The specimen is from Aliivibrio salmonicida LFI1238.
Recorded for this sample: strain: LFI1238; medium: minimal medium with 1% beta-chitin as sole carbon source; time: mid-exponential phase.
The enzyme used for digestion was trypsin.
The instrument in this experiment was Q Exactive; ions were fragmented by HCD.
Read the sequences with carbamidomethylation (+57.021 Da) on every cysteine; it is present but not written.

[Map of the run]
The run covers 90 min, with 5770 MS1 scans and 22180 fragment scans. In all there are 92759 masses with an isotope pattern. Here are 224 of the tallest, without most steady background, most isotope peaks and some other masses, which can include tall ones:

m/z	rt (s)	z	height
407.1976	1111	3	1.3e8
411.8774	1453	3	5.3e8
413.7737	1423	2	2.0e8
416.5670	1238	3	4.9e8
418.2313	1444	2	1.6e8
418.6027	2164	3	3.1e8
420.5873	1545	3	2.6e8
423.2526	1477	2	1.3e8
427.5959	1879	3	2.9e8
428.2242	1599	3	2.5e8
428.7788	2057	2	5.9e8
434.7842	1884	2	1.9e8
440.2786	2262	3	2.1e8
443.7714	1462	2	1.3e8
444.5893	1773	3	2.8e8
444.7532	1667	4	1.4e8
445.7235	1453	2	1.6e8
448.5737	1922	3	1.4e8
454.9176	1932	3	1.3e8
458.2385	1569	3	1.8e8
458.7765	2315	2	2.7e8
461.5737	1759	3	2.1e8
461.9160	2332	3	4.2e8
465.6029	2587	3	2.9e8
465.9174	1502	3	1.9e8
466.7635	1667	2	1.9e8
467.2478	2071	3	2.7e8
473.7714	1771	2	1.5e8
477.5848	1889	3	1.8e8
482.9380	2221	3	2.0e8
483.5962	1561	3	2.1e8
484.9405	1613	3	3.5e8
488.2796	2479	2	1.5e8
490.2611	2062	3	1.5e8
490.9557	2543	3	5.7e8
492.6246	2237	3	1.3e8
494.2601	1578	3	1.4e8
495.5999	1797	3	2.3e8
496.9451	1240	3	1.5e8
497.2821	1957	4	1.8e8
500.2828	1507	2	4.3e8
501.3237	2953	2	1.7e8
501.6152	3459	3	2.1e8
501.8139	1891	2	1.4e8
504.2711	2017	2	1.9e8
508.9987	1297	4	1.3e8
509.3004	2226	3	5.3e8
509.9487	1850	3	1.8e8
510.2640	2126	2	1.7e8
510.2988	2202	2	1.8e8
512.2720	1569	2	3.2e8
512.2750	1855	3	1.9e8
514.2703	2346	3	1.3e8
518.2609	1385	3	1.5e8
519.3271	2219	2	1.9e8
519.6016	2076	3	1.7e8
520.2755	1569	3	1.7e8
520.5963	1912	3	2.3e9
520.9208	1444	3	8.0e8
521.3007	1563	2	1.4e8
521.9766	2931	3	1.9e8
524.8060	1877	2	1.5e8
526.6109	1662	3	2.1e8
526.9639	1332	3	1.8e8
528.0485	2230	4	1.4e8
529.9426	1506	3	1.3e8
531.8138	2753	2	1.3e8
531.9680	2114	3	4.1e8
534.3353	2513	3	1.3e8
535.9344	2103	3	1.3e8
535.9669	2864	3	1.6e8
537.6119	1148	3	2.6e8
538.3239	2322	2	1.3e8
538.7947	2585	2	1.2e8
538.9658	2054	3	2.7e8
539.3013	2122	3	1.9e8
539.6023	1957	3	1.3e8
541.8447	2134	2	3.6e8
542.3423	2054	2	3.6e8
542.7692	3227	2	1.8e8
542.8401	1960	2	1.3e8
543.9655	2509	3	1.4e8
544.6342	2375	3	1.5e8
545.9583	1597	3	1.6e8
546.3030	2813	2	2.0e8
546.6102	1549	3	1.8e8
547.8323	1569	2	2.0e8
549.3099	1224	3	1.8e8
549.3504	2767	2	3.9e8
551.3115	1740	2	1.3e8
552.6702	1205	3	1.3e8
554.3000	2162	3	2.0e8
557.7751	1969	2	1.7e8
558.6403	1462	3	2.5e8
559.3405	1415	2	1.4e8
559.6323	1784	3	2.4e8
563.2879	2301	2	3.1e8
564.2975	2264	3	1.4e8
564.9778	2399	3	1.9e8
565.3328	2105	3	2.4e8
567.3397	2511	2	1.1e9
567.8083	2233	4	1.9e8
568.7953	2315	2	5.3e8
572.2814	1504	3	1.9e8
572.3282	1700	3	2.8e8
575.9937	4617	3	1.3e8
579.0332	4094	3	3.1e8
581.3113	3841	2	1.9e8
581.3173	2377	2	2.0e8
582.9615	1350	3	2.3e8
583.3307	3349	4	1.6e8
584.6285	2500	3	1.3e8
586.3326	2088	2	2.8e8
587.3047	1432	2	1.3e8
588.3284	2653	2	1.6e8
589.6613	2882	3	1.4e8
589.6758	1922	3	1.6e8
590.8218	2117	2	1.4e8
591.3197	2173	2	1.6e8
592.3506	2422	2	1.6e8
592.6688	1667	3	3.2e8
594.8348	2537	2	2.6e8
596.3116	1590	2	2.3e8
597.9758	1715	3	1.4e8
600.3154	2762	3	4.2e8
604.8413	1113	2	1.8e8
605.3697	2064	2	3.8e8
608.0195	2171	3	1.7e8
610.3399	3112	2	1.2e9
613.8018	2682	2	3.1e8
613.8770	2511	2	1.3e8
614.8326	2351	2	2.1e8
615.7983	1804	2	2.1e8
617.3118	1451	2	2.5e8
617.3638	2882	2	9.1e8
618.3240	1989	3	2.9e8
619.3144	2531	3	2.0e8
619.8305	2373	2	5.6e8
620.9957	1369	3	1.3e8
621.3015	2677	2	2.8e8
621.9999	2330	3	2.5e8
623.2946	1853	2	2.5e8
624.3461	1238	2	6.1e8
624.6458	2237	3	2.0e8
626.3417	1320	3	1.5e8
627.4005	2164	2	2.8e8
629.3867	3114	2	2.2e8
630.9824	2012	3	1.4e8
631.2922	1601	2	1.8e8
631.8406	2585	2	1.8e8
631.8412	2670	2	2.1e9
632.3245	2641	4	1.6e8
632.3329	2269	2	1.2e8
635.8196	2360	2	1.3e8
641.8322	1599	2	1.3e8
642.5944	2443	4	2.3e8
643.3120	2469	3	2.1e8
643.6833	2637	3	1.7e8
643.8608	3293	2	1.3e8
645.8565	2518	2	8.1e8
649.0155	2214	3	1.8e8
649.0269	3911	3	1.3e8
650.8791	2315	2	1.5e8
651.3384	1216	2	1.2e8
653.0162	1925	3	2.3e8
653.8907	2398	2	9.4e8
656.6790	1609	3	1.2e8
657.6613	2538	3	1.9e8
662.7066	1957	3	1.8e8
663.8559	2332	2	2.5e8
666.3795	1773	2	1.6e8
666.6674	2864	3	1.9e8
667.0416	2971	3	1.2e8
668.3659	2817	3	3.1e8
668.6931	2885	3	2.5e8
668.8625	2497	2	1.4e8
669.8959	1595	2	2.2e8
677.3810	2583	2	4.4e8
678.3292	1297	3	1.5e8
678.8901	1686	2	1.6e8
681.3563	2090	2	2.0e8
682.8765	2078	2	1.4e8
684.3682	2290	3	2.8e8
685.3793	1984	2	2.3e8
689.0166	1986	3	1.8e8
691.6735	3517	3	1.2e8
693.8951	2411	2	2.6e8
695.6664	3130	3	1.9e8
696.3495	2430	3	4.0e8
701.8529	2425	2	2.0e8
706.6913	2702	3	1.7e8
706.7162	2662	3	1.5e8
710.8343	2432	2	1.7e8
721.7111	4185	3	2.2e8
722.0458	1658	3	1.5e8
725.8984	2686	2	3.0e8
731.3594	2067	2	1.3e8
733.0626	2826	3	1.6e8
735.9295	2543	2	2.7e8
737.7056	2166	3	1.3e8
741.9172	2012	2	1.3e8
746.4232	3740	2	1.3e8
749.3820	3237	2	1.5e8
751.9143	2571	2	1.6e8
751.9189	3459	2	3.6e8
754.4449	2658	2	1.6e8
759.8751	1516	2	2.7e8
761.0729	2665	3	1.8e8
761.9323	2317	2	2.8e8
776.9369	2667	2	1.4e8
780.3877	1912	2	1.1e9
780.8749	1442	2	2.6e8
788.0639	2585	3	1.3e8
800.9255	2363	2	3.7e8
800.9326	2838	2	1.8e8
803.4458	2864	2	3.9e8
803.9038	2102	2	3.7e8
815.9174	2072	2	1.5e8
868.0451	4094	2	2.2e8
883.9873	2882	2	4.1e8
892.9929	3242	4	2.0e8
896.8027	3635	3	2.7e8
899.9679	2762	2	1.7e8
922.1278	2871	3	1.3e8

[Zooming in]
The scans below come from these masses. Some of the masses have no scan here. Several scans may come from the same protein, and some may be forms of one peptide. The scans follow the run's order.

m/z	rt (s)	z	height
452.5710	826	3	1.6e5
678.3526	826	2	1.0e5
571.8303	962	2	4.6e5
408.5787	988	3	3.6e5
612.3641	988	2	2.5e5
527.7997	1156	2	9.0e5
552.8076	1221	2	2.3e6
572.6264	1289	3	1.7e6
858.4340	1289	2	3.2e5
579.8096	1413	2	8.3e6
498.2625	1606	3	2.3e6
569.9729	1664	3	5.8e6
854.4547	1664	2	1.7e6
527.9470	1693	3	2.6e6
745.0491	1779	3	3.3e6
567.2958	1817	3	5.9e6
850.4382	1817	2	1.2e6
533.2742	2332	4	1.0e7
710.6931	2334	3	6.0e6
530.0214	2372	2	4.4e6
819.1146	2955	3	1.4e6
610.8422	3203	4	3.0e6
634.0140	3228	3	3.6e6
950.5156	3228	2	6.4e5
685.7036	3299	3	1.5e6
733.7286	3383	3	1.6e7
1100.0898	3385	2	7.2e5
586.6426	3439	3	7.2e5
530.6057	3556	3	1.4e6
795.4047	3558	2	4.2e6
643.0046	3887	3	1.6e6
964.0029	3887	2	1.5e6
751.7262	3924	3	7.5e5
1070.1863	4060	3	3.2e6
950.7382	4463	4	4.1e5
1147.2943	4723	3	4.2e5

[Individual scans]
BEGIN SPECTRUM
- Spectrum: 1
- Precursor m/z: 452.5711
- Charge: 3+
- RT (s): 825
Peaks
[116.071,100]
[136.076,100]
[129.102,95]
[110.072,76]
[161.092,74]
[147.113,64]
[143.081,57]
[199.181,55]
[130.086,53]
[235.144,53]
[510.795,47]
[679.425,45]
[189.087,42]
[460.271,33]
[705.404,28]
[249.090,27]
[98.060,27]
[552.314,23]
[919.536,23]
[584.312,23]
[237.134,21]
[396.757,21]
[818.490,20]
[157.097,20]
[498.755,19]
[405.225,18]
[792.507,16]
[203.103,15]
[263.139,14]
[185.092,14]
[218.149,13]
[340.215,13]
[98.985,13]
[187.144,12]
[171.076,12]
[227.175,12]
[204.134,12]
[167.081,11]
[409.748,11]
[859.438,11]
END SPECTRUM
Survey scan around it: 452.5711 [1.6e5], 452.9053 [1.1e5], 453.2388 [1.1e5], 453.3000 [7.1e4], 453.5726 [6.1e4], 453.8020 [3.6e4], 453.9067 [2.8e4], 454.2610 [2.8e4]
Peak annotations: y1-H2O (129.102), y1-NH3 (130.086), immonium Y (136.076), y1 (147.113), a2 (161.092), b2-H2O (171.076), int(TT-H2O) (185.092), b2 (189.087), int(TT) (203.103), y2 (218.149), int(TM[Oxidation]) (249.090), y7²⁺ (409.748), y8²⁺ (460.271), y9²⁺ (510.795), y10-CH4SO²⁺ (552.314), y10²⁺ (584.312), y6 (705.404), y7 (818.490), y8 (919.536)
Match: STM[Oxidation]TTIARPYAK (99%)
From: ATP synthase subunit delta (atpH, B6EHU0)

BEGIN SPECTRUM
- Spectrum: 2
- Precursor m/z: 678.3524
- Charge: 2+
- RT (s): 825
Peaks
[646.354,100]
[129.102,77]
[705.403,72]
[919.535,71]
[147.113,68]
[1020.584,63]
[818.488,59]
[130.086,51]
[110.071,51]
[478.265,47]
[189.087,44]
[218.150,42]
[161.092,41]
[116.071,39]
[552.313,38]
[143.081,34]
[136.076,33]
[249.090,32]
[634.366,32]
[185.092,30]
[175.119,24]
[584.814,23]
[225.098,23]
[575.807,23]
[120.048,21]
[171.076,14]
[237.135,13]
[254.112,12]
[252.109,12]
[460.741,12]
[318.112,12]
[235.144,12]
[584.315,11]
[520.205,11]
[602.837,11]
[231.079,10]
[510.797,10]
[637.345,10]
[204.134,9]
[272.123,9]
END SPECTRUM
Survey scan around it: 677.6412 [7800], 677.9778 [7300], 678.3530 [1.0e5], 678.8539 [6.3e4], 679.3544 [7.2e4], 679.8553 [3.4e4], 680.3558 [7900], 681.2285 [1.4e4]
Same neutral mass as scan 1, at another charge and at about the same time. The peaks in common include that scan's b2, y1, y2, y6, y7, y8, y9²⁺ and y10²⁺.
Peak annotations: y1-H2O (129.102), y1-NH3 (130.086), immonium Y (136.076), y1 (147.113), a2 (161.092), b2-H2O (171.076), b2 (189.087), y2 (218.150), int(TM[Oxidation]-H2O) (231.079), int(TM[Oxidation]) (249.090), b3-CH4SO (272.123), b3-H2O (318.112), y4 (478.265), y9²⁺ (510.797), b5-H2O (520.205), y10-CH4SO²⁺ (552.313), y10²⁺ (584.315), y5 (634.366), precursor-CH4SO²⁺ (646.354), y6 (705.403), y7 (818.488), y8 (919.535), y9 (1020.584)
Match: STM[Oxidation]TTIARPYAK (99%)
From: ATP synthase subunit delta (atpH, B6EHU0)

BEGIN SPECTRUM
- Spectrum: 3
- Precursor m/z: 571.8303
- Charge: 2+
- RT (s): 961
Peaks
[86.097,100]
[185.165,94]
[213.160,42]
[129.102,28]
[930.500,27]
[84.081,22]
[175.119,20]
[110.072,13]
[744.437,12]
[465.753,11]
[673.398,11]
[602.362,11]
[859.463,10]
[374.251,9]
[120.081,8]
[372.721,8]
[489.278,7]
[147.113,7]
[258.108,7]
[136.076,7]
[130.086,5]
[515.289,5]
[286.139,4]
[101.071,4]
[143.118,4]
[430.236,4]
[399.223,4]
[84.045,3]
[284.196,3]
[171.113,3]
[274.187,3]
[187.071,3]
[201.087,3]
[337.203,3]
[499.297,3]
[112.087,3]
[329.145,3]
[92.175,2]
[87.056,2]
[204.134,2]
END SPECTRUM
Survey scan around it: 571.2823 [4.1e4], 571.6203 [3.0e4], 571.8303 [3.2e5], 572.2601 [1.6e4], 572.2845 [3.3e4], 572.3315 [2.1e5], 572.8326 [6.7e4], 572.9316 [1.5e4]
Peak annotations: immonium K-NH3 (84.081), immonium L/I (86.097), immonium R-NH3 (112.087), int(VA-CO) (143.118), int(VA) (171.113), y1 (175.119), a2 (185.165), int(AD) (187.071), b2 (213.160), int(ADA) (258.108), b3 (284.196), int(VAD) (286.139), int(ADAA) (329.145), y6²⁺ (337.203), y7²⁺ (372.721), y3 (374.251), b4 (399.223), y8²⁺ (430.236), y9²⁺ (465.753), y4 (489.278), y10²⁺ (515.289), y5 (602.362), y6 (673.398), y7 (744.437), y8 (859.463), y9 (930.500)
Match: IVADAALDAKR (99%)
From: Ribosomal RNA large subunit methyltransferase I (rlmI, B6EMK8)

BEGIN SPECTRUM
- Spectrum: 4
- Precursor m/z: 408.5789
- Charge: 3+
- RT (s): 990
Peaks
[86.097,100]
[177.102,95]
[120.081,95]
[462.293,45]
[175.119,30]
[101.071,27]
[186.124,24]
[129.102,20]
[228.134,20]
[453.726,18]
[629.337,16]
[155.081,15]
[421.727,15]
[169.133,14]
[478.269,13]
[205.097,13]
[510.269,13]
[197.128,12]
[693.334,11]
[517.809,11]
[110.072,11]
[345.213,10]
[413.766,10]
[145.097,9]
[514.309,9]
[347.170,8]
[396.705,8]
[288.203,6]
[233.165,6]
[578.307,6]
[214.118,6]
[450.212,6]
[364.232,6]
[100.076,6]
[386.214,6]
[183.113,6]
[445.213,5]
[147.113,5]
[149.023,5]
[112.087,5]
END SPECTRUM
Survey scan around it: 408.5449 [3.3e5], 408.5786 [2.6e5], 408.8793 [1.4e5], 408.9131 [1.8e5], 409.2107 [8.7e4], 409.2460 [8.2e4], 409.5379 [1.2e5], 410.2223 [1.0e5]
Peak annotations: immonium L/I (86.097), immonium Q (101.071), immonium R-NH3 (112.087), a2 (145.097), b2-H2O (155.081), y1 (175.119), y6²⁺ (364.232), y7²⁺ (413.766), y8²⁺ (462.293), y9-NH3²⁺ (517.809)
Match: ATQPVVSPLRR (90%)
From: Membrane protein, related to K+ transport (VSAL_I0541, B6EMU7)

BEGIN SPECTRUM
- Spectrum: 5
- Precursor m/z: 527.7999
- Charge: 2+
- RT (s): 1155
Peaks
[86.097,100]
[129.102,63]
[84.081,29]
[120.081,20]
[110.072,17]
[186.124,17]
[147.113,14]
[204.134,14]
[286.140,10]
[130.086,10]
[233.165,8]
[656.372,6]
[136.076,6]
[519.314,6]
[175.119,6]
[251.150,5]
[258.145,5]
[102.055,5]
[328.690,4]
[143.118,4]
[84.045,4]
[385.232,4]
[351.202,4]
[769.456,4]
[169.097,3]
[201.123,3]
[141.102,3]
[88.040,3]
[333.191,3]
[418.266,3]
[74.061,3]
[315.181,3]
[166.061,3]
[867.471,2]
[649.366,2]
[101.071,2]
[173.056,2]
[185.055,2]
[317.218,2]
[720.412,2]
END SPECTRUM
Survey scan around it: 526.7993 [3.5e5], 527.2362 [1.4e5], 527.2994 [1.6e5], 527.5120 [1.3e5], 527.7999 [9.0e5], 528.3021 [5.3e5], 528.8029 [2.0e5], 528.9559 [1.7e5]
Peak annotations: immonium E-H2O (84.045), immonium K-NH3 (84.081), immonium L/I (86.097), immonium E (102.055), immonium F (120.081), y1-H2O (129.102), y1-NH3 (130.086), immonium Y (136.076), y1 (147.113), a2 (233.165)
Match: IFNELYKK (60%)
From: Exported protein (VSAL_II0268, B6EQP5), if the peptide is right

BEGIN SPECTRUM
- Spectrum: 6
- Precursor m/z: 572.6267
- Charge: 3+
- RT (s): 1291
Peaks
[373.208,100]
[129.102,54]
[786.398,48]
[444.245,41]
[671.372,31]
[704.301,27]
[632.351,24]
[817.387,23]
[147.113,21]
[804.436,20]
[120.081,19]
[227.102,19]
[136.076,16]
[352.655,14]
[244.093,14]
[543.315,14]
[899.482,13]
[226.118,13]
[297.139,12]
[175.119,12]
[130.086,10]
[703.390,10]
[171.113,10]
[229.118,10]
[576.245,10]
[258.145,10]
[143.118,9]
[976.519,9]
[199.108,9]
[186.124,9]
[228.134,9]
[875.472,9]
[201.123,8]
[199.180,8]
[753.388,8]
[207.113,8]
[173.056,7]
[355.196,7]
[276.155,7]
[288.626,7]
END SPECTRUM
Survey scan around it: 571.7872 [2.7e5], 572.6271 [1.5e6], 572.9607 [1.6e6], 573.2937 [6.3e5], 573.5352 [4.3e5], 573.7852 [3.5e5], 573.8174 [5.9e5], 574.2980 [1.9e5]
Peak annotations: y1-H2O (129.102), y1-NH3 (130.086), int(AV-CO) (143.118), y1 (147.113), int(AV) (171.113), int(DG) (173.056), int(PE-CO) (199.108), int(LD-CO) (201.123), b2-NH3 (226.118), int(PE) (227.102), int(GAV) (228.134), int(LD) (229.118), int(DGA) (244.093), y2-H2O (258.145), y2 (276.155), b5²⁺ (288.626), b6²⁺ (352.655), y3-H2O (355.196), y3 (373.208), y4 (444.245), y5 (543.315), b5 (576.245), y7 (671.372), b6 (704.301), b7-CH4SO (753.388), y8 (786.398), b7 (817.387), y9 (899.482)
Match: NKDM[Oxidation]AQLLDGAVAPEK (99%)
From: ATP synthase subunit delta (atpH, B6EHU0)

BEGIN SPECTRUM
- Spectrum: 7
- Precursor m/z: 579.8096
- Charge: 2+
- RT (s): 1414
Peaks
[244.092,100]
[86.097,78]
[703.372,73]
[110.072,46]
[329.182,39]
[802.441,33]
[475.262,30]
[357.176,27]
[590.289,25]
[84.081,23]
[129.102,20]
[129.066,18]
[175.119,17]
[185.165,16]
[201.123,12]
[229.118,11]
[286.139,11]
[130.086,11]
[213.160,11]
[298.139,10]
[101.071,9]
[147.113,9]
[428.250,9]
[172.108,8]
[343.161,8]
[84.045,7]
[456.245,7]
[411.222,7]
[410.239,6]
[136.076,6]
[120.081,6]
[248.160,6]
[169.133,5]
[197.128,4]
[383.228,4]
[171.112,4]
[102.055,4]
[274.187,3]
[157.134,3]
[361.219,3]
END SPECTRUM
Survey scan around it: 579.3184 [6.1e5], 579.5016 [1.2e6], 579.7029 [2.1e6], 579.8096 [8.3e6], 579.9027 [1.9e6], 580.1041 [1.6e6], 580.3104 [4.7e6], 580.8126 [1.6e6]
Peak annotations: immonium L/I (86.097), a2 (101.071), b2 (129.066), y1 (175.119), int(LV-CO) (185.165), int(DL-CO) (201.123), int(LV) (213.160), int(DL) (229.118), b3 (244.092), y2 (274.187), int(GDL) (286.139), a4 (329.182), int(IDN) (343.161), b4 (357.176), y3 (361.219), a5 (428.250), b5 (456.245), y4 (475.262), y5 (590.289), y6 (703.372), y7 (802.441)
Match: AGDLVIDNSVR (99%)
From: ATP synthase subunit delta (atpH, B6EHU0)

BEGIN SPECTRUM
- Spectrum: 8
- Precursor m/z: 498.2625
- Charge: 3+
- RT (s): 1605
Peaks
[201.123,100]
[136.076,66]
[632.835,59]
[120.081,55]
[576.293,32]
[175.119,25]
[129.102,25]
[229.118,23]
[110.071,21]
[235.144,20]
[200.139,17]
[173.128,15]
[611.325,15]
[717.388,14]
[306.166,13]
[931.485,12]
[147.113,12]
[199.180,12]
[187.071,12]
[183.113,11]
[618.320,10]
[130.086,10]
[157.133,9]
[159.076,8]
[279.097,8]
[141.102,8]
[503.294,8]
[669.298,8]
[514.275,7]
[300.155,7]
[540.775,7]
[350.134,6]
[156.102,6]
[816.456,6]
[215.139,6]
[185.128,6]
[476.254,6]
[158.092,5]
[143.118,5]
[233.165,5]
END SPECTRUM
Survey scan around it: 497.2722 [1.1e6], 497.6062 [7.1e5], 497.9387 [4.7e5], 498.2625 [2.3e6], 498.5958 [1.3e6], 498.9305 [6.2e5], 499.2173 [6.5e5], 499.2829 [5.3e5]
Peak annotations: immonium Y (136.076), int(LA-CO) (157.133), y1-NH3 (158.092), int(TG) (159.076), y1 (175.119), int(LA) (185.128), int(EG) (187.071), a2 (201.123), int(LT) (215.139), b2 (229.118), int(EGL) (300.155), y8²⁺ (476.254), y9²⁺ (540.775), y10²⁺ (576.293), y11²⁺ (632.835)
Match: DILAEREGLTGYR (90%)
From: Ribosomal RNA large subunit methyltransferase I (rlmI, B6EMK8)

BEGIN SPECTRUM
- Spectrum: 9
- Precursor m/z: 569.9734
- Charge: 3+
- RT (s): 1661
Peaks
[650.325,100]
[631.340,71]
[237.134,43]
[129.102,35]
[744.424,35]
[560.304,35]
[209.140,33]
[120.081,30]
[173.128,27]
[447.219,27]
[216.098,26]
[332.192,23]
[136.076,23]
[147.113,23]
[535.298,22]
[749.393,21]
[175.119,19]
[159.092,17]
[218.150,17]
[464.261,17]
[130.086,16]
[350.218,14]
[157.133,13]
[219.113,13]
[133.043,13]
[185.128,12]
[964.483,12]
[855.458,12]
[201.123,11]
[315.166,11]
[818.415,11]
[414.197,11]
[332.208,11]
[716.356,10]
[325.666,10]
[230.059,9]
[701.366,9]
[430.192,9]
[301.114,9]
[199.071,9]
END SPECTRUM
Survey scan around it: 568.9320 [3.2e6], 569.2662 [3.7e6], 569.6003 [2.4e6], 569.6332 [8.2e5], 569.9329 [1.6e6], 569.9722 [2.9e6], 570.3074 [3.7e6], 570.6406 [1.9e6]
Peak annotations: y1-H2O (129.102), y1-NH3 (130.086), y1 (147.113), int(LA-CO) (157.133), int(LA) (185.128), y2-NH3 (201.123), a2 (209.140), int(SQ) (216.098), y2 (218.150), b2 (237.134), int(NAD) (301.114), y3-NH3 (315.166), b6²⁺ (325.666), y3 (332.192), b3-H2O (332.208), b3 (350.218), int(INAD) (414.197), y4-NH3 (430.192), y4 (447.219), b4 (464.261), b5 (535.298), y5 (560.304), y6 (631.340), b6 (650.325), y7 (744.424), b7 (749.393), b8-H2O (818.415), y8-NH3 (855.458), b9 (964.483)
Match: HVINADVSQLALDNAK (99%)
From: Ribosomal RNA large subunit methyltransferase I (rlmI, B6EMK8)

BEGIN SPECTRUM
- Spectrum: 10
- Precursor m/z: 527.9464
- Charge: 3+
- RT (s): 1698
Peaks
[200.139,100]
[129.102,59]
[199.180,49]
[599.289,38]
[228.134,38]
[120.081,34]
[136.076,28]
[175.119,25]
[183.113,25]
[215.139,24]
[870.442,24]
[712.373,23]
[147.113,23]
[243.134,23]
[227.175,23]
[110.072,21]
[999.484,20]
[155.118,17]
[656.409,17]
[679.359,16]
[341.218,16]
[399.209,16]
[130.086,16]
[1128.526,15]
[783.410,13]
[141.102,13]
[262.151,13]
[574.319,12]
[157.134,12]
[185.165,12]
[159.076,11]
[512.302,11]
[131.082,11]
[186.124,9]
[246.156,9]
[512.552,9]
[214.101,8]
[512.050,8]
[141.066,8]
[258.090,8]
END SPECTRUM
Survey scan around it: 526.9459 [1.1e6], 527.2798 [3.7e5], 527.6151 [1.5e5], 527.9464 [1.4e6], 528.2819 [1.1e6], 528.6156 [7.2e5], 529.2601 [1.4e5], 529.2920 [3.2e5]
Peak annotations: immonium H (110.072), int(SA-CO) (131.082), int(SA-H2O) (141.066), int(SA) (159.076), y1 (175.119), int(LI-CO) (199.180), a2 (200.139), int(LE-CO) (215.139), int(LI) (227.175), b2 (228.134), int(LE) (243.134), y2 (262.151), b3 (341.218), y3 (399.209), y5 (599.289), y6 (712.373), y7 (783.410), y9 (999.484), y10 (1128.526)
Match: NLILEESALAEHSR (99%)
From: Cell division protein FtsL (ftsL, B6ELI2)

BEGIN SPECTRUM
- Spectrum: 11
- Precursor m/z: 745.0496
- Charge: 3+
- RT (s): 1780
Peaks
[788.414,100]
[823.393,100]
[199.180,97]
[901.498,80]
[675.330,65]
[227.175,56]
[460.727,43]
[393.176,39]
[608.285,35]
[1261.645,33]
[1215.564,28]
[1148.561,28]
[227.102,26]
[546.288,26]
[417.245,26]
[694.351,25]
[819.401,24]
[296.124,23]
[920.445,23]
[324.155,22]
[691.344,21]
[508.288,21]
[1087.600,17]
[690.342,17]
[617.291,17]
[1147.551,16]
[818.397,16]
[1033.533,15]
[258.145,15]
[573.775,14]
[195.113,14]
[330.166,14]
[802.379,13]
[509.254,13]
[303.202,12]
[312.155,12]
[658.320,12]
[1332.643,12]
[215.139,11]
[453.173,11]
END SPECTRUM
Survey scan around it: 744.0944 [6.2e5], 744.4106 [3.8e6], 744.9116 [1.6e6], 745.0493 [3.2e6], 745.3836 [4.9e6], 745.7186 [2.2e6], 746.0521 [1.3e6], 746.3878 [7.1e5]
Peak annotations: int(PP) (195.113), int(II-CO) (199.180), int(EP) (227.102), int(II) (227.175), b3 (258.145), y3 (303.202), int(EPP) (324.155), y4 (417.245), int(HGEE) (453.173), b9²⁺ (460.727), b5 (508.288), b10²⁺ (509.254), y5 (546.288), b11²⁺ (573.775), b12-H2O²⁺ (608.285), b12²⁺ (617.291), y6 (675.330), b7 (694.351), y7 (788.414), b8 (823.393), y8 (901.498), b9 (920.445), y10 (1087.600), b12-H2O (1215.564), b13 (1332.643)
Match: TGVLHGEEPPESVIIEENGVK (99%)
From: Ribosomal RNA large subunit methyltransferase I (rlmI, B6EMK8)

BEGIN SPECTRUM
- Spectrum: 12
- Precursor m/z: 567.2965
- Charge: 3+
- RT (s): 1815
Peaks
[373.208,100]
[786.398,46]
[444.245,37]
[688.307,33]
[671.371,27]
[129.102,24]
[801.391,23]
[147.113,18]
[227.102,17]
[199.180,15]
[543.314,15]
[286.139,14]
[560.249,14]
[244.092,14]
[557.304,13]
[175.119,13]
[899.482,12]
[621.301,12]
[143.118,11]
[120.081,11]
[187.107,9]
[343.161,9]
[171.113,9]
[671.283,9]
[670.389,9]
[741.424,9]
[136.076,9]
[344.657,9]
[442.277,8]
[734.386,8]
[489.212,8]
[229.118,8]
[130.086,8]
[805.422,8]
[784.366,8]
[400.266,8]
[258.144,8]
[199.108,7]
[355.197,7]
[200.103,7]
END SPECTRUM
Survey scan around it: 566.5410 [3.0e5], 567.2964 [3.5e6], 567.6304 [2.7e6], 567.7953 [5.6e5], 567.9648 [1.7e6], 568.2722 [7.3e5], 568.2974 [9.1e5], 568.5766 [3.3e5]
Against scan 6, this peptide measures about 15.99 Da lighter. The peaks in common include that scan's y1, y3, y4, y5, y7, y8 and y9. Moved by the same mass, divided by the ion's charge: that scan's b5 to 560.249, b6 to 688.307, b6²⁺ to 344.657, b7 to 801.391.
Peak annotations: y1-H2O (129.102), y1-NH3 (130.086), int(AV-CO) (143.118), y1 (147.113), int(AV) (171.113), y3²⁺ (187.107), int(PE-CO) (199.108), int(AQ) (200.103), int(PE) (227.102), int(LD) (229.118), int(DGA) (244.092), y2-H2O (258.144), int(LDG) (286.139), int(DGAV) (343.161), b6²⁺ (344.657), y3-H2O (355.197), y3 (373.208), y4 (444.245), b4 (489.212), y5 (543.314), b5 (560.249), b6-NH3 (671.283), y7 (671.371), b6 (688.307), b7-NH3 (784.366), y8 (786.398), b7 (801.391), y9 (899.482)
Match: NKDMAQLLDGAVAPEK (99%)
From: ATP synthase subunit delta (atpH, B6EHU0)

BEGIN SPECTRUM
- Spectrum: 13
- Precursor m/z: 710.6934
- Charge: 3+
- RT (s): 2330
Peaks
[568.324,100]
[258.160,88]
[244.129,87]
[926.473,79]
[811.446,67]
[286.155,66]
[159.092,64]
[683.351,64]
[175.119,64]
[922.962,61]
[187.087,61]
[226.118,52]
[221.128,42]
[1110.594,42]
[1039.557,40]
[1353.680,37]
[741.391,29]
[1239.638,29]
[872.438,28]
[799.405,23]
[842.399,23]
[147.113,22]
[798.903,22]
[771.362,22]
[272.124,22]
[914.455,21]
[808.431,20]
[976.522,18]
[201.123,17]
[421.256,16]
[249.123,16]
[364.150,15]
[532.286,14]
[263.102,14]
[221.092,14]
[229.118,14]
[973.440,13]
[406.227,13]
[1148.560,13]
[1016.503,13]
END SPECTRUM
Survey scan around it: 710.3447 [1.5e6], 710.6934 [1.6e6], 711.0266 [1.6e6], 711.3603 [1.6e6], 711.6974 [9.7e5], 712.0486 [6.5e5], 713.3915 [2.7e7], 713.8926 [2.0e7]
Peak annotations: immonium W (159.092), y1 (175.119), int(ID-CO) (201.123), int(TF-CO) (221.128), int(ID) (229.118), int(DK) (244.129), int(TF) (249.123), a2 (258.160), int(FD) (263.102), b2 (286.155), int(TFD) (364.150), y6²⁺ (406.227), y3 (421.256), y4 (568.324), y5 (683.351), y12²⁺ (741.391), y13²⁺ (798.903), y13²⁺ M+1 (799.405), y6 (811.446), y14²⁺ (872.438), y15-NH3²⁺ (914.455), y15²⁺ (922.962), y7 (926.473), y8 (1039.557), y9 (1110.594), y10 (1239.638), y11 (1353.680)
Match: VWTFDKNEAIDKDFFVR (99%)
From: Ribosomal RNA large subunit methyltransferase I (rlmI, B6EMK8)

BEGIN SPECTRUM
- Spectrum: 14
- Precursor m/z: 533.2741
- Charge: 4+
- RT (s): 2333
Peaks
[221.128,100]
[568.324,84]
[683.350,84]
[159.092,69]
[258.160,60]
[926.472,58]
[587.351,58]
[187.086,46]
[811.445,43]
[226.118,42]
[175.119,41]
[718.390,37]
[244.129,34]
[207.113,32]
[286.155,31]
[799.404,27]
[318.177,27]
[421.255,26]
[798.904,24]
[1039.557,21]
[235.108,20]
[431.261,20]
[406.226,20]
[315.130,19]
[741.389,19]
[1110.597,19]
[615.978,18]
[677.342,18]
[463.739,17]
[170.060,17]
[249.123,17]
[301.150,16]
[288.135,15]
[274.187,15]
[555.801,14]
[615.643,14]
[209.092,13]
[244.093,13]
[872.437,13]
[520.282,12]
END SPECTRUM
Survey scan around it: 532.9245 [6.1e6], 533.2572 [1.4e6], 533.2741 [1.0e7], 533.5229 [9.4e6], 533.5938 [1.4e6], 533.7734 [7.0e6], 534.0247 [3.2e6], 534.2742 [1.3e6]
The same neutral mass as scan 13, at another charge and at about the same time. The peaks in common include scan 13's y6, y6²⁺, y7, y8, y9, y12²⁺, y13²⁺ and y14²⁺.
Peak annotations: immonium W (159.092), y1 (175.119), int(TF-CO) (221.128), int(NE) (244.093), int(DK) (244.129), int(TF) (249.123), a2 (258.160), y2 (274.187), b2 (286.155), int(WT) (288.135), int(NEA) (315.130), y6²⁺ (406.226), y3 (421.255), y7²⁺ (463.739), y8²⁺ (520.282), y9²⁺ (555.801), y4 (568.324), y15³⁺ (615.643), y15³⁺ M+1 (615.978), y11²⁺ (677.342), y5 (683.350), y12²⁺ (741.389), y13²⁺ (798.904), y13²⁺ M+1 (799.404), y6 (811.445), y14²⁺ (872.437), y7 (926.472), y8 (1039.557), y9 (1110.597)
Match: VWTFDKNEAIDKDFFVR (99%)
From: Ribosomal RNA large subunit methyltransferase I (rlmI, B6EMK8)
Likely also present: AYEDAETVMGVINGK [z=3] - b2 (235.108), y3 (318.177), y4 (431.261), y6 (587.351), y7 (718.390)

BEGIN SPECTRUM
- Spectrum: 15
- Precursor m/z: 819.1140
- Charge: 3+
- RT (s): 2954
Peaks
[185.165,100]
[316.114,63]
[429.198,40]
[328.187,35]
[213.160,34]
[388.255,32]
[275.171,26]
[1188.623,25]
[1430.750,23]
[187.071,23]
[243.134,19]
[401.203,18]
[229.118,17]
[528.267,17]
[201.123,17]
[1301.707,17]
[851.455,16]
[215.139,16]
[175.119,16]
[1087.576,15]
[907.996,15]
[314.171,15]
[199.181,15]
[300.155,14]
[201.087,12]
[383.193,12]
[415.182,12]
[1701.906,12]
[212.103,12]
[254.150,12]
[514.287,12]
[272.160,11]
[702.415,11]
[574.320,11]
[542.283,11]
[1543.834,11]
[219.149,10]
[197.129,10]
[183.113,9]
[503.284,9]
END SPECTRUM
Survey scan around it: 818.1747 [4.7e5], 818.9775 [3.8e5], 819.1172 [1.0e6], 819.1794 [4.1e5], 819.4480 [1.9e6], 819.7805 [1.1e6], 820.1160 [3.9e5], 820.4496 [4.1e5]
Peak annotations: a2 (185.165), int(DA) (187.071), int(LT-H2O) (197.129), int(AE) (201.087), y2-NH3 (201.123), b2 (213.160), int(LT) (215.139), int(ID) (229.118), int(EI) (243.134), int(ISA-H2O) (254.150), int(ISA) (272.160), y3 (275.171), int(IDA) (300.155), int(AEI) (314.171), int(DAE) (316.114), b3 (328.187), y4 (388.255), int(SAIE) (401.203), int(IDAE) (429.198), y5 (503.284), b5 (528.267), y6 (574.320), y7 (702.415), y16²⁺ (851.455), y17²⁺ (907.996), y10 (1087.576), y11 (1188.623), y12 (1301.707), y13 (1430.750), y14 (1543.834), y16 (1701.906)
Match: VIDAEIISAIELTEQQKADIGAK (99%)
From: ATP synthase subunit delta (atpH, B6EHU0)

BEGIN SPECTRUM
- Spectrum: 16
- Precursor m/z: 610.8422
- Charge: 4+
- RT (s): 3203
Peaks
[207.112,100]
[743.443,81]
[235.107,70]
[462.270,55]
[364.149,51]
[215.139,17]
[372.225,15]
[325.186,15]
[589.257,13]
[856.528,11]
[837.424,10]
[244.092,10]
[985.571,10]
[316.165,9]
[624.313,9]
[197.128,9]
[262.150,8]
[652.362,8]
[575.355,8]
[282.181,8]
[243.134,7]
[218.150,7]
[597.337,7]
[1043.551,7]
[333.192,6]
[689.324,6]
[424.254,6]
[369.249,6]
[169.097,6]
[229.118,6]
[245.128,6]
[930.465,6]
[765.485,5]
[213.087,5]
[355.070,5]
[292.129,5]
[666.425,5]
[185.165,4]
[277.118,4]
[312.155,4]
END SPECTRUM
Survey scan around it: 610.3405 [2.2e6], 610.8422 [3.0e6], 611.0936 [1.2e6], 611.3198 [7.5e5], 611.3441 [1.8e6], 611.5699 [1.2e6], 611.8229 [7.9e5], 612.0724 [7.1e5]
Peak annotations: y5 (689.324), b7 (765.485), y7 (930.465), y8 (1043.551)
Match: LKVLPDVLDQYILLQHEFEK (90%)
From: ATP synthase subunit delta (atpH, B6EHU0)
Likely also present: SFELPALPFAK [z=2] - y2 (218.150), b2 (235.107), b3 (364.149), y4 (462.270), y5 (575.355), y7 (743.443), y8 (856.528), y9 (985.571)

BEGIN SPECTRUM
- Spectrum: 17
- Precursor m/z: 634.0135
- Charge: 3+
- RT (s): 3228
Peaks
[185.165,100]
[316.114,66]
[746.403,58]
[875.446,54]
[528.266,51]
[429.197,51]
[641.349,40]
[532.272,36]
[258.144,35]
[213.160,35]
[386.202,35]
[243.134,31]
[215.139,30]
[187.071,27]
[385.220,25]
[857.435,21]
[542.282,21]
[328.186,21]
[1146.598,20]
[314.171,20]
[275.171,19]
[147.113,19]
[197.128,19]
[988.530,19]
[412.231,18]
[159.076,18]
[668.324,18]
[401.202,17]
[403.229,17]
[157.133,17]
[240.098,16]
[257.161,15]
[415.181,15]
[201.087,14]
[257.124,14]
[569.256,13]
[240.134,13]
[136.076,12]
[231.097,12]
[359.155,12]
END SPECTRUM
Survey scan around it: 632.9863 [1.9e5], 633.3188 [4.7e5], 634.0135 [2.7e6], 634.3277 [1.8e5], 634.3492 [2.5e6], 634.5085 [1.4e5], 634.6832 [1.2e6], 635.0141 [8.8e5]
Against scan 15, the neutral mass is about 555.30 Da lighter. Recurring here: scan 15's b2, b3 and b5. Moved by the same mass: that scan's y7 to 147.113 (y1 here), y10 to 532.272 (y4 here), y12 to 746.403 (y6 here), y13 to 875.446 (y7 here), y14 to 988.530 (y8 here).
Peak annotations: y1 (147.113), int(SA) (159.076), a2 (185.165), int(DA) (187.071), int(LT-H2O) (197.128), int(AE) (201.087), b2 (213.160), int(LT) (215.139), int(TE) (231.097), int(EI) (243.134), int(QQ) (257.124), y2-H2O (257.161), y2-NH3 (258.144), y2 (275.171), int(AEI) (314.171), int(DAE) (316.114), b3 (328.186), int(TEQ) (359.155), y3-H2O (385.220), y3-NH3 (386.202), int(SAIE) (401.202), y3 (403.229), int(IDAE) (429.197), b5 (528.266), y4 (532.272), b6 (641.349), y6 (746.403), y7-H2O (857.435), y7 (875.446), y8 (988.530), y10 (1146.598)
Match: VIDAEIISAIELTEQQK (99%)
From: ATP synthase subunit delta (atpH, B6EHU0)

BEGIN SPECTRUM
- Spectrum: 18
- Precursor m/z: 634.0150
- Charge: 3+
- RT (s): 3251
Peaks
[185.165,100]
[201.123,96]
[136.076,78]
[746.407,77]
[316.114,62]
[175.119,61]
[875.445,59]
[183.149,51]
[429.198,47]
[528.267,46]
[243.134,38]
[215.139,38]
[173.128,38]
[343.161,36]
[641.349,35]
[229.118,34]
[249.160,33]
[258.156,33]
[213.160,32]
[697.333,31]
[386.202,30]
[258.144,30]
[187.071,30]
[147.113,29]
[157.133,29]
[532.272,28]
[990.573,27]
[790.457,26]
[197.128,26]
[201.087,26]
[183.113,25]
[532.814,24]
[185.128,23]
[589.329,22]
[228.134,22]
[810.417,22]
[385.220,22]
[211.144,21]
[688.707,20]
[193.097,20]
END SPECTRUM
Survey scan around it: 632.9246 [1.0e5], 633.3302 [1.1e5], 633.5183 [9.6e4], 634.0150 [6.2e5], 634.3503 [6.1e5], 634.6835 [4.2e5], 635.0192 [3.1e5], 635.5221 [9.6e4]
The same precursor as scan 17 and at about the same time. Shared peaks include that scan's b2, b5, b6, y1, y4, y6 and y7.
Peak annotations: y1 (147.113), a2 (185.165), b2 (213.160), y2-NH3 (258.144), int(DAE) (316.114), y3-H2O (385.220), y3-NH3 (386.202), int(IDAE) (429.198), b5 (528.267), y4 (532.272), b6 (641.349), y6 (746.407), y7 (875.445)
Match: VIDAEIISAIELTEQQK (90%)
From: ATP synthase subunit delta (atpH, B6EHU0)

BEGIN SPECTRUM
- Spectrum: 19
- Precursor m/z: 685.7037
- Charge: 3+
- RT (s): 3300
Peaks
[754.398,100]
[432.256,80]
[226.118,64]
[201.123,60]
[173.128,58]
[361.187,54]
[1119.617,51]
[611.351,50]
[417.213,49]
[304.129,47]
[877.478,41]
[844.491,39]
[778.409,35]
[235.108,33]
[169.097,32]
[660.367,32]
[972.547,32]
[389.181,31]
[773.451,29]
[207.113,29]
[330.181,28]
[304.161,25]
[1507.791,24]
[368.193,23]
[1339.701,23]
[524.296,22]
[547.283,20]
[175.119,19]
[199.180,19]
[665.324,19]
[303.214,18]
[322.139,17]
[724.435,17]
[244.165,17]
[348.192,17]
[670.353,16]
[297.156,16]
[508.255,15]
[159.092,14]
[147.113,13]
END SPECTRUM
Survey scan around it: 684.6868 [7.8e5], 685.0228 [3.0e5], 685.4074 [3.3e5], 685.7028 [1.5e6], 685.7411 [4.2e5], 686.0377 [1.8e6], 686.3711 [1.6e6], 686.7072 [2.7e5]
Peak annotations: y1 (147.113), int(PA) (169.097), a2 (173.128), b2 (201.123), int(SF-CO) (207.113), int(PAG) (226.118), int(SF) (235.108), y2 (303.214), int(SFS-H2O) (304.129), int(SFS) (322.139), b3-H2O (330.181), b3 (348.192), int(PAGY) (389.181), b4-H2O (417.213), y3 (432.256), y4 (547.283), y5 (660.367), y11²⁺ (670.353), y13²⁺ (754.398), y6 (773.451), y7 (844.491), y8 (972.547), y9 (1119.617), y11 (1339.701), y13 (1507.791)
Match: LSFSIPAGYFQAILDERK (99%)
From: Lipoprotein (VSAL_I2351, B6EJQ4)
Likely also present: HVLEADLVIGAVLIPGAAAPK [z=3] - y2 (244.165), y7 (611.351), b6 (665.324), y8 (724.435), b7 (778.409), b8 (877.478)

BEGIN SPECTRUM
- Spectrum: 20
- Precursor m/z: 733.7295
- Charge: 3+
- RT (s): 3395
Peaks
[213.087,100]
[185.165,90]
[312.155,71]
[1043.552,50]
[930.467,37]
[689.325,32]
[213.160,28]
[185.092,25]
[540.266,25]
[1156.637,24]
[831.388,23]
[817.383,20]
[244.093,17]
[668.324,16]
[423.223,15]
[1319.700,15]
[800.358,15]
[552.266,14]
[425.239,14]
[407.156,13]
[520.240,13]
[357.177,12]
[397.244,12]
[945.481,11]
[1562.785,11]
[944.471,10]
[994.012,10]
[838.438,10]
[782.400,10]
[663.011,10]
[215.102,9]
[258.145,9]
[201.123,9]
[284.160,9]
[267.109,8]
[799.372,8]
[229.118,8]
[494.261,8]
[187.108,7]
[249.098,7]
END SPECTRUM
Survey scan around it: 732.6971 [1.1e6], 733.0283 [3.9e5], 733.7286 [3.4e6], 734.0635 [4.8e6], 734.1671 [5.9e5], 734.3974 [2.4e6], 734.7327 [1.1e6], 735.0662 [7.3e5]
Peak annotations: int(PD-CO) (185.092), a2 (185.165), int(DV-CO) (187.108), int(LD-CO) (201.123), int(PD) (213.087), b2 (213.160), int(DV) (215.102), int(LD) (229.118), int(DQ) (244.093), int(HE-H2O) (249.098), y2-H2O (258.145), int(HE) (267.109), int(PDV) (312.155), int(LDQ) (357.177), a4 (397.244), int(DQY) (407.156), y3 (423.223), b4 (425.239), int(LDQY) (520.240), int(PDVLD) (540.266), y4 (552.266), y16³⁺ (663.011), int(PDVLDQ) (668.324), y5 (689.325), y6-H2O (799.372), y6-NH3 (800.358), y6 (817.383), y13²⁺ (838.438), y7 (930.467), y15²⁺ (945.481), y16²⁺ (994.012), y10 (1319.700), y12 (1562.785)
Match: VLPDVLDQYILLQHEFEK (99%)
From: ATP synthase subunit delta (atpH, B6EHU0)

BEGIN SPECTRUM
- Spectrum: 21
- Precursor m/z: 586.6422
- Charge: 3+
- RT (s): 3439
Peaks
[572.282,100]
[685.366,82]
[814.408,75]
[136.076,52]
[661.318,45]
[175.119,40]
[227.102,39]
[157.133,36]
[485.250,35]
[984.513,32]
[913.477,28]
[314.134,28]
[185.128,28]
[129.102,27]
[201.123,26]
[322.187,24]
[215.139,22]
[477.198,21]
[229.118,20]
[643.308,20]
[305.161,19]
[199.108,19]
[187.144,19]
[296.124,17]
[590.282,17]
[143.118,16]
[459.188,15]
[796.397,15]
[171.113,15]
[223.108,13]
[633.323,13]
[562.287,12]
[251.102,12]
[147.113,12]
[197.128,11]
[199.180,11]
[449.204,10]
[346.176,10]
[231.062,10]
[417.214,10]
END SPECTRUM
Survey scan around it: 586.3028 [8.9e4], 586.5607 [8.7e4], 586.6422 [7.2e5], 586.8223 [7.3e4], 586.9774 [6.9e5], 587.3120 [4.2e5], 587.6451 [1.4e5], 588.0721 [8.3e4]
Peak annotations: immonium Y (136.076), int(AV-CO) (143.118), a2 (157.133), int(AV) (171.113), y1 (175.119), b2 (185.128), int(PE-CO) (199.108), int(LS) (201.123), int(SY-CO) (223.108), int(PE) (227.102), int(VE) (229.118), int(SY) (251.102), int(PES-H2O) (296.124), y2-NH3 (305.161), int(PES) (314.134), y2 (322.187), int(PESY) (477.198), y3 (485.250), y4 (572.282), int(PESYI) (590.282), a6 (633.323), b6-H2O (643.308), b6 (661.318), y5 (685.366), y6-H2O (796.397), y6 (814.408), y7 (913.477), y8 (984.513)
Match: IAPESYIAVELSYFR (99%)
From: Lipoprotein (VSAL_I2351, B6EJQ4)

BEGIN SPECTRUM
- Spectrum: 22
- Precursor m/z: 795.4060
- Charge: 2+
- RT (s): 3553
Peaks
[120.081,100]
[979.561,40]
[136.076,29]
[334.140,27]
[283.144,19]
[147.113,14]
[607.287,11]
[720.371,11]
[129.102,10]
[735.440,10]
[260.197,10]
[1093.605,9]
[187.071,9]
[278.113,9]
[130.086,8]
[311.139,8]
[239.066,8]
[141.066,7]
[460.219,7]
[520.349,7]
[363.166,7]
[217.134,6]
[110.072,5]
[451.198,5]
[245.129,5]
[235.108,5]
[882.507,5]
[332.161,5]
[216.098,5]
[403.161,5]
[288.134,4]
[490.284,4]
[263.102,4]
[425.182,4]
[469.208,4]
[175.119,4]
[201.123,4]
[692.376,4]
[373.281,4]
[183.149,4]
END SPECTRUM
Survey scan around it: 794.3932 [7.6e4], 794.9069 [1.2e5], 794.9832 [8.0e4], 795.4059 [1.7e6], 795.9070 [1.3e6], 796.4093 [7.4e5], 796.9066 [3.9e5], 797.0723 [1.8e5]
Peak annotations: immonium F (120.081), y1-H2O (129.102), y1-NH3 (130.086), immonium Y (136.076), y1 (147.113), b2 (187.071), int(SQ) (216.098), int(PF-CO) (217.134), int(FS) (235.108), int(PF) (245.129), y2 (260.197), int(DF) (263.102), int(YN) (278.113), int(FY-CO) (283.144), int(FY) (311.139), int(PFS) (332.161), b3 (334.140), int(FSQ) (363.166), y3 (373.281), int(FYN) (425.182), int(PFSQ) (460.219), y8²⁺ (490.284), y4 (520.349), int(PFSQF) (607.287), int(PFSQFI) (720.371), y6 (735.440), y7 (882.507), y8 (979.561), y9 (1093.605)
Match: ADFYNPFSQFIIK (99%)
From: Membrane protein, related to K+ transport (VSAL_I0541, B6EMU7)

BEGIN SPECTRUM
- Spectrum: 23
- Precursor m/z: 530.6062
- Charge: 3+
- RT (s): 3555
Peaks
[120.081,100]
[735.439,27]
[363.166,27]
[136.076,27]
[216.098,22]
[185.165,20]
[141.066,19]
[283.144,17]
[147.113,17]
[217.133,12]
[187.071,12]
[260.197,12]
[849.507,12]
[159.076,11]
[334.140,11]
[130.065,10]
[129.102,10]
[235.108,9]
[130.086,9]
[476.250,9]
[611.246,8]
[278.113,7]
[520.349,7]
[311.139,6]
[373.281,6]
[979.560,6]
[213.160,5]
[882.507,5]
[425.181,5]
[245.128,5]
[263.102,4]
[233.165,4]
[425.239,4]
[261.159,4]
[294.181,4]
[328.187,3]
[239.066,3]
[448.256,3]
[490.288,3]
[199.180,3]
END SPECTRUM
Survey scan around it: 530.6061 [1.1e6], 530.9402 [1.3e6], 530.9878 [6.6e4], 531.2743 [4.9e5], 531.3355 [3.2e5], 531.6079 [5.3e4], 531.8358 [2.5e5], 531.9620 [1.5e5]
Same neutral mass as scan 22, at another charge and at about the same time. Shared peaks include scan 22's y1, y2, y3, y4, y6, y7, y8 and y8²⁺.
Peak annotations: immonium F (120.081), y1-H2O (129.102), y1-NH3 (130.086), immonium Y (136.076), y1 (147.113), a2 (159.076), b2 (187.071), int(SQ) (216.098), int(PF-CO) (217.133), int(FI-CO) (233.165), int(FS) (235.108), int(PF) (245.128), y2 (260.197), int(FI) (261.159), int(DF) (263.102), int(YN) (278.113), int(FY-CO) (283.144), int(FY) (311.139), b3 (334.140), int(FSQ) (363.166), y3 (373.281), int(FYN) (425.181), int(SQFI) (476.250), y8²⁺ (490.288), y4 (520.349), b5 (611.246), y6 (735.439), y7 (882.507), y8 (979.560)
Match: ADFYNPFSQFIIK (99%)
From: Membrane protein, related to K+ transport (VSAL_I0541, B6EMU7)

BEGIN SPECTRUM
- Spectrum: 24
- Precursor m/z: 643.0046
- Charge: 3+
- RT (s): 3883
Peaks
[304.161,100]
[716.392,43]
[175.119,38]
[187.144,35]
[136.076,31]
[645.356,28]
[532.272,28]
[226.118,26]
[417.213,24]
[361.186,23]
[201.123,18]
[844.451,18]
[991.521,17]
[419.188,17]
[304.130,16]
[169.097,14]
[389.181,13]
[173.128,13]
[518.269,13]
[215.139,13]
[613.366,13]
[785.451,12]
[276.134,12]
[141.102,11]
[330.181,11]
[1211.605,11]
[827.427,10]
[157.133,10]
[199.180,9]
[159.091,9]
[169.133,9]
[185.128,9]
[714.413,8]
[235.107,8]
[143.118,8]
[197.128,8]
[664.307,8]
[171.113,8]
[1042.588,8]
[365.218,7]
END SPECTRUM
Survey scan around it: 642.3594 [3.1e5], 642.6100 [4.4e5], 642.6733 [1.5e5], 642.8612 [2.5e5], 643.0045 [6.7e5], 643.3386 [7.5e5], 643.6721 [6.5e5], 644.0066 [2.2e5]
Compared with scan 19, the neutral mass is about 128.10 Da lighter. Recurring here: that scan's b2. Moved by the same mass: scan 19's y2 to 175.119 (y1 here), y3 to 304.161 (y2 here), y4 to 419.188 (y3 here), y5 to 532.272 (y4 here), y8 to 844.451 (y7 here).
Peak annotations: immonium Y (136.076), int(PA-CO) (141.102), int(AI-CO) (157.133), int(PA) (169.097), a2 (173.128), y1 (175.119), int(AI) (185.128), b2 (201.123), int(PAG) (226.118), int(SF) (235.107), int(FQ) (276.134), y2 (304.161), b3-H2O (330.181), int(PAGY) (389.181), b4-H2O (417.213), y3 (419.188), y4 (532.272), b6 (645.356), int(PAGYFQ) (664.307), b7 (716.392), y7-NH3 (827.427), y7 (844.451), y8 (991.521), b11 (1211.605)
Match: LSFSIPAGYFQAILDER (99%)
From: Lipoprotein (VSAL_I2351, B6EJQ4)

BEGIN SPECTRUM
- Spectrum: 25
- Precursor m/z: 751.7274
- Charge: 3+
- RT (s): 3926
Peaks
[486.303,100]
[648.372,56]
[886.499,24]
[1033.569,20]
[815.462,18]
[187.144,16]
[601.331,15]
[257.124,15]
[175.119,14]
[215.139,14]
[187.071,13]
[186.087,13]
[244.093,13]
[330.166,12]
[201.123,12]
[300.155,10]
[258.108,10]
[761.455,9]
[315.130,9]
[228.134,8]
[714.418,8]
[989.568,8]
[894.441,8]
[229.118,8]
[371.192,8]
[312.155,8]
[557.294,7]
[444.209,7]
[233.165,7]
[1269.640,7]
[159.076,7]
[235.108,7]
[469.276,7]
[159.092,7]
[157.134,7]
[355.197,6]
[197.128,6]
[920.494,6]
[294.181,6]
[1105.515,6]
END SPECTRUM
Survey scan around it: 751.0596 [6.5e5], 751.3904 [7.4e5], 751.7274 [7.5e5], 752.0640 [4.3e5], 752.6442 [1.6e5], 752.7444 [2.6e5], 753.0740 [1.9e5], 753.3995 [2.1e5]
Peak annotations: int(DA-CO) (159.076), y1 (175.119), int(DA) (187.071), a2 (187.144), b2-H2O (197.128), int(LD-CO) (201.123), b2 (215.139), int(AGV) (228.134), int(LD) (229.118), int(YA) (235.108), int(DQ) (244.093), int(AAD) (258.108), b3-H2O (312.155), int(ADQ) (315.130), b3 (330.166), y4-NH3 (469.276), y4 (486.303), b6 (557.294), y5 (601.331), y6 (714.418), y7 (815.462), y8 (886.499), y9 (1033.569), b11 (1105.515)
Match: ITDAGVYAADQLFATLDPTLR picked at isotope +2 (99%)
From: GTPase HflX (hflX, B6EMQ6)

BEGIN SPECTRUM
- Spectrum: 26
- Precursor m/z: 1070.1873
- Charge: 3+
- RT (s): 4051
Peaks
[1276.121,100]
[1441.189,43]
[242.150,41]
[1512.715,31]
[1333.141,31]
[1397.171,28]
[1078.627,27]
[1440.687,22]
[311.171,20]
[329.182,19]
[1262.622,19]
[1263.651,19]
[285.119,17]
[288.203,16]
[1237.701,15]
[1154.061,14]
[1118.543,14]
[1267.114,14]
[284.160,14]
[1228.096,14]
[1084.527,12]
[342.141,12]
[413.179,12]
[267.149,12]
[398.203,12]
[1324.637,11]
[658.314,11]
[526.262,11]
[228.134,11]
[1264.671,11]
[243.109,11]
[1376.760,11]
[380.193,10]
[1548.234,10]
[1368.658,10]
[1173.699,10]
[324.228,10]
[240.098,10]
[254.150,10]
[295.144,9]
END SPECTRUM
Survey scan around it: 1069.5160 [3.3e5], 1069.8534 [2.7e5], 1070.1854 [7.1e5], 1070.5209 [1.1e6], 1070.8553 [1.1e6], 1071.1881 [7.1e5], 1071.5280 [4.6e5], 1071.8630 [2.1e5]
Peak annotations: y9 (1084.527)
Match: AAFDFAVEKNELNQWVQMLTFCSEVTK picked at isotope +3 (25%) or LNTQTRGLDVAVRNANDGISM[Oxidation]MQTAEGAMK (20%)
The evidence is split between these peptides.
From: ATP synthase subunit delta (atpH, B6EHU0), if the peptide is right

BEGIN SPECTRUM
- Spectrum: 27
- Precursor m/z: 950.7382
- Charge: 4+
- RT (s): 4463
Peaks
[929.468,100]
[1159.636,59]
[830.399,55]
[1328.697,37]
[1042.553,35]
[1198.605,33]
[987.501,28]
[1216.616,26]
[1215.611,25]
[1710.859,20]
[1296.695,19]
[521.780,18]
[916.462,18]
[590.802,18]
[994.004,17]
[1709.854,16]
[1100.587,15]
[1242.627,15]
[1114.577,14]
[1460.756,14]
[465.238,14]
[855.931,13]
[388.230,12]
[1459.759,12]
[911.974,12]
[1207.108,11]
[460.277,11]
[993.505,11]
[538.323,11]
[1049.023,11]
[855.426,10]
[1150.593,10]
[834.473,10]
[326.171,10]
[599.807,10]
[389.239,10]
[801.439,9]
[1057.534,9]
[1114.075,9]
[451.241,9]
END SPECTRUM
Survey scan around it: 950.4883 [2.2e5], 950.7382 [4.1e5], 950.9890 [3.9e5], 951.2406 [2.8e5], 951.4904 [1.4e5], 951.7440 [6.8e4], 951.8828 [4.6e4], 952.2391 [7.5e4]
Peak annotations: no assignments
Match: no reliable match
A peptide near this m/z would explain some peaks: TTIRNEDVISSVADALQYISYYHPLDFVQALEK [z=4] - y3 (389.239), y4 (460.277), b7 (830.399), y7 (834.473), b8 (929.468), b9 (1042.553), y10 (1159.636), b11 (1216.616), y11 (1296.695), y12 (1459.759), y14 (1709.854)

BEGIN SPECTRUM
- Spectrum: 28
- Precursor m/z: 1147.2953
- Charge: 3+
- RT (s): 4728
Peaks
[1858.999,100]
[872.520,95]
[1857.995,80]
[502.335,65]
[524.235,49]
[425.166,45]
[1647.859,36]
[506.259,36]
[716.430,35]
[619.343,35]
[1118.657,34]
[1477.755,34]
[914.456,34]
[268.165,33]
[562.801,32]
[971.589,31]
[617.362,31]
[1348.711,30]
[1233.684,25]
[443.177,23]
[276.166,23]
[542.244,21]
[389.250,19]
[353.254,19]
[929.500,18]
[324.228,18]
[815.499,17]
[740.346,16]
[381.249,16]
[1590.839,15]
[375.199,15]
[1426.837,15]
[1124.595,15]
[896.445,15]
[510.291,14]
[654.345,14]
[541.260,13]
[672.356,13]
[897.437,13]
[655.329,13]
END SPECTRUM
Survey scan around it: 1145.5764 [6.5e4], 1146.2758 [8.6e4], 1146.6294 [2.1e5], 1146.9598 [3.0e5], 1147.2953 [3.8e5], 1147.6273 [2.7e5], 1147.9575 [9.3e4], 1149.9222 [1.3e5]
Peak annotations: no assignments
Match: unidentified

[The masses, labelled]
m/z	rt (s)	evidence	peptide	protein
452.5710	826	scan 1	STM[Oxidation]TTIARPYAK	atpH
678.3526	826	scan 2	STM[Oxidation]TTIARPYAK	atpH
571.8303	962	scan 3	IVADAALDAKR	rlmI
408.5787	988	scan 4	ATQPVVSPLRR	Membrane protein, related to K+ transport (B6EMU7)
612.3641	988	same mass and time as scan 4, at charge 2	ATQPVVSPLRR	Membrane protein, related to K+ transport (B6EMU7)
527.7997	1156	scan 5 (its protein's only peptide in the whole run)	IFNELYKK (uncertain)	Exported protein (B6EQP5), if the peptide is right (rests on one peptide)
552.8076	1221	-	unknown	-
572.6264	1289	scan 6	NKDM[Oxidation]AQLLDGAVAPEK	atpH
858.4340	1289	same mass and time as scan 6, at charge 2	NKDM[Oxidation]AQLLDGAVAPEK	atpH
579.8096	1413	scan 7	AGDLVIDNSVR	atpH
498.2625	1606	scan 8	DILAEREGLTGYR	rlmI
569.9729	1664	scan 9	HVINADVSQLALDNAK	rlmI
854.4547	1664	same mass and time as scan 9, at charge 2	HVINADVSQLALDNAK	rlmI
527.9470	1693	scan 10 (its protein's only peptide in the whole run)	NLILEESALAEHSR	ftsL (rests on one peptide)
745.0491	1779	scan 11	TGVLHGEEPPESVIIEENGVK	rlmI
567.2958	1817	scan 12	NKDMAQLLDGAVAPEK	atpH
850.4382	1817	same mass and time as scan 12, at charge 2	NKDMAQLLDGAVAPEK	atpH
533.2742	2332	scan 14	VWTFDKNEAIDKDFFVR	rlmI
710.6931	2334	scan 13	VWTFDKNEAIDKDFFVR	rlmI
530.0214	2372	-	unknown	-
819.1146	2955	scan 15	VIDAEIISAIELTEQQKADIGAK	atpH
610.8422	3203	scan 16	LKVLPDVLDQYILLQHEFEK	atpH
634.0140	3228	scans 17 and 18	VIDAEIISAIELTEQQK	atpH
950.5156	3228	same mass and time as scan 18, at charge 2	VIDAEIISAIELTEQQK	atpH
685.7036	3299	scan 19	LSFSIPAGYFQAILDERK	Lipoprotein (B6EJQ4)
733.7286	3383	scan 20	VLPDVLDQYILLQHEFEK	atpH
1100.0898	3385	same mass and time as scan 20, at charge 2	VLPDVLDQYILLQHEFEK	atpH
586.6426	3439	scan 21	IAPESYIAVELSYFR	Lipoprotein (B6EJQ4)
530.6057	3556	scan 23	ADFYNPFSQFIIK	Membrane protein, related to K+ transport (B6EMU7)
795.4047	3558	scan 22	ADFYNPFSQFIIK	Membrane protein, related to K+ transport (B6EMU7)
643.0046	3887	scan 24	LSFSIPAGYFQAILDER	Lipoprotein (B6EJQ4)
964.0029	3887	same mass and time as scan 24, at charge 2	LSFSIPAGYFQAILDER	Lipoprotein (B6EJQ4)
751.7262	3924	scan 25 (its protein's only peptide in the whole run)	ITDAGVYAADQLFATLDPTLR picked at isotope +2	hflX (rests on one peptide)
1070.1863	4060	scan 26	AAFDFAVEKNELNQWVQMLTFCSEVTK picked at isotope +3 (only a guess)	atpH, if the peptide is right
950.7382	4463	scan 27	unknown	-
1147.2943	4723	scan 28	unknown	-

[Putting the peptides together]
- Scans 1, 2, 6, 7, 12, 15, 16, 17, 18 and 20: 7 peptides of ATP synthase subunit delta (atpH, B6EHU0). These scans cover residues 2-13, 41-56, 86-128 and 155-165 of its 177 residues. Scan 26 may belong here too.
- Scans 3, 8, 9, 11, 13 and 14: 5 peptides of Ribosomal RNA large subunit methyltransferase I (rlmI, B6EMK8). These scans cover residues 65-81, 91-103, 171-191, 245-260 and 352-362 of its 396 residues.
- Scans 4, 22 and 23: 2 peptides of Membrane protein, related to K+ transport (VSAL_I0541, B6EMU7). These scans cover residues 30-53 of its 184 residues.
- Scans 19, 21 and 24: 3 peptides of Lipoprotein (VSAL_I2351, B6EJQ4). These scans cover residues 75-89 and 156-173 of its 263 residues.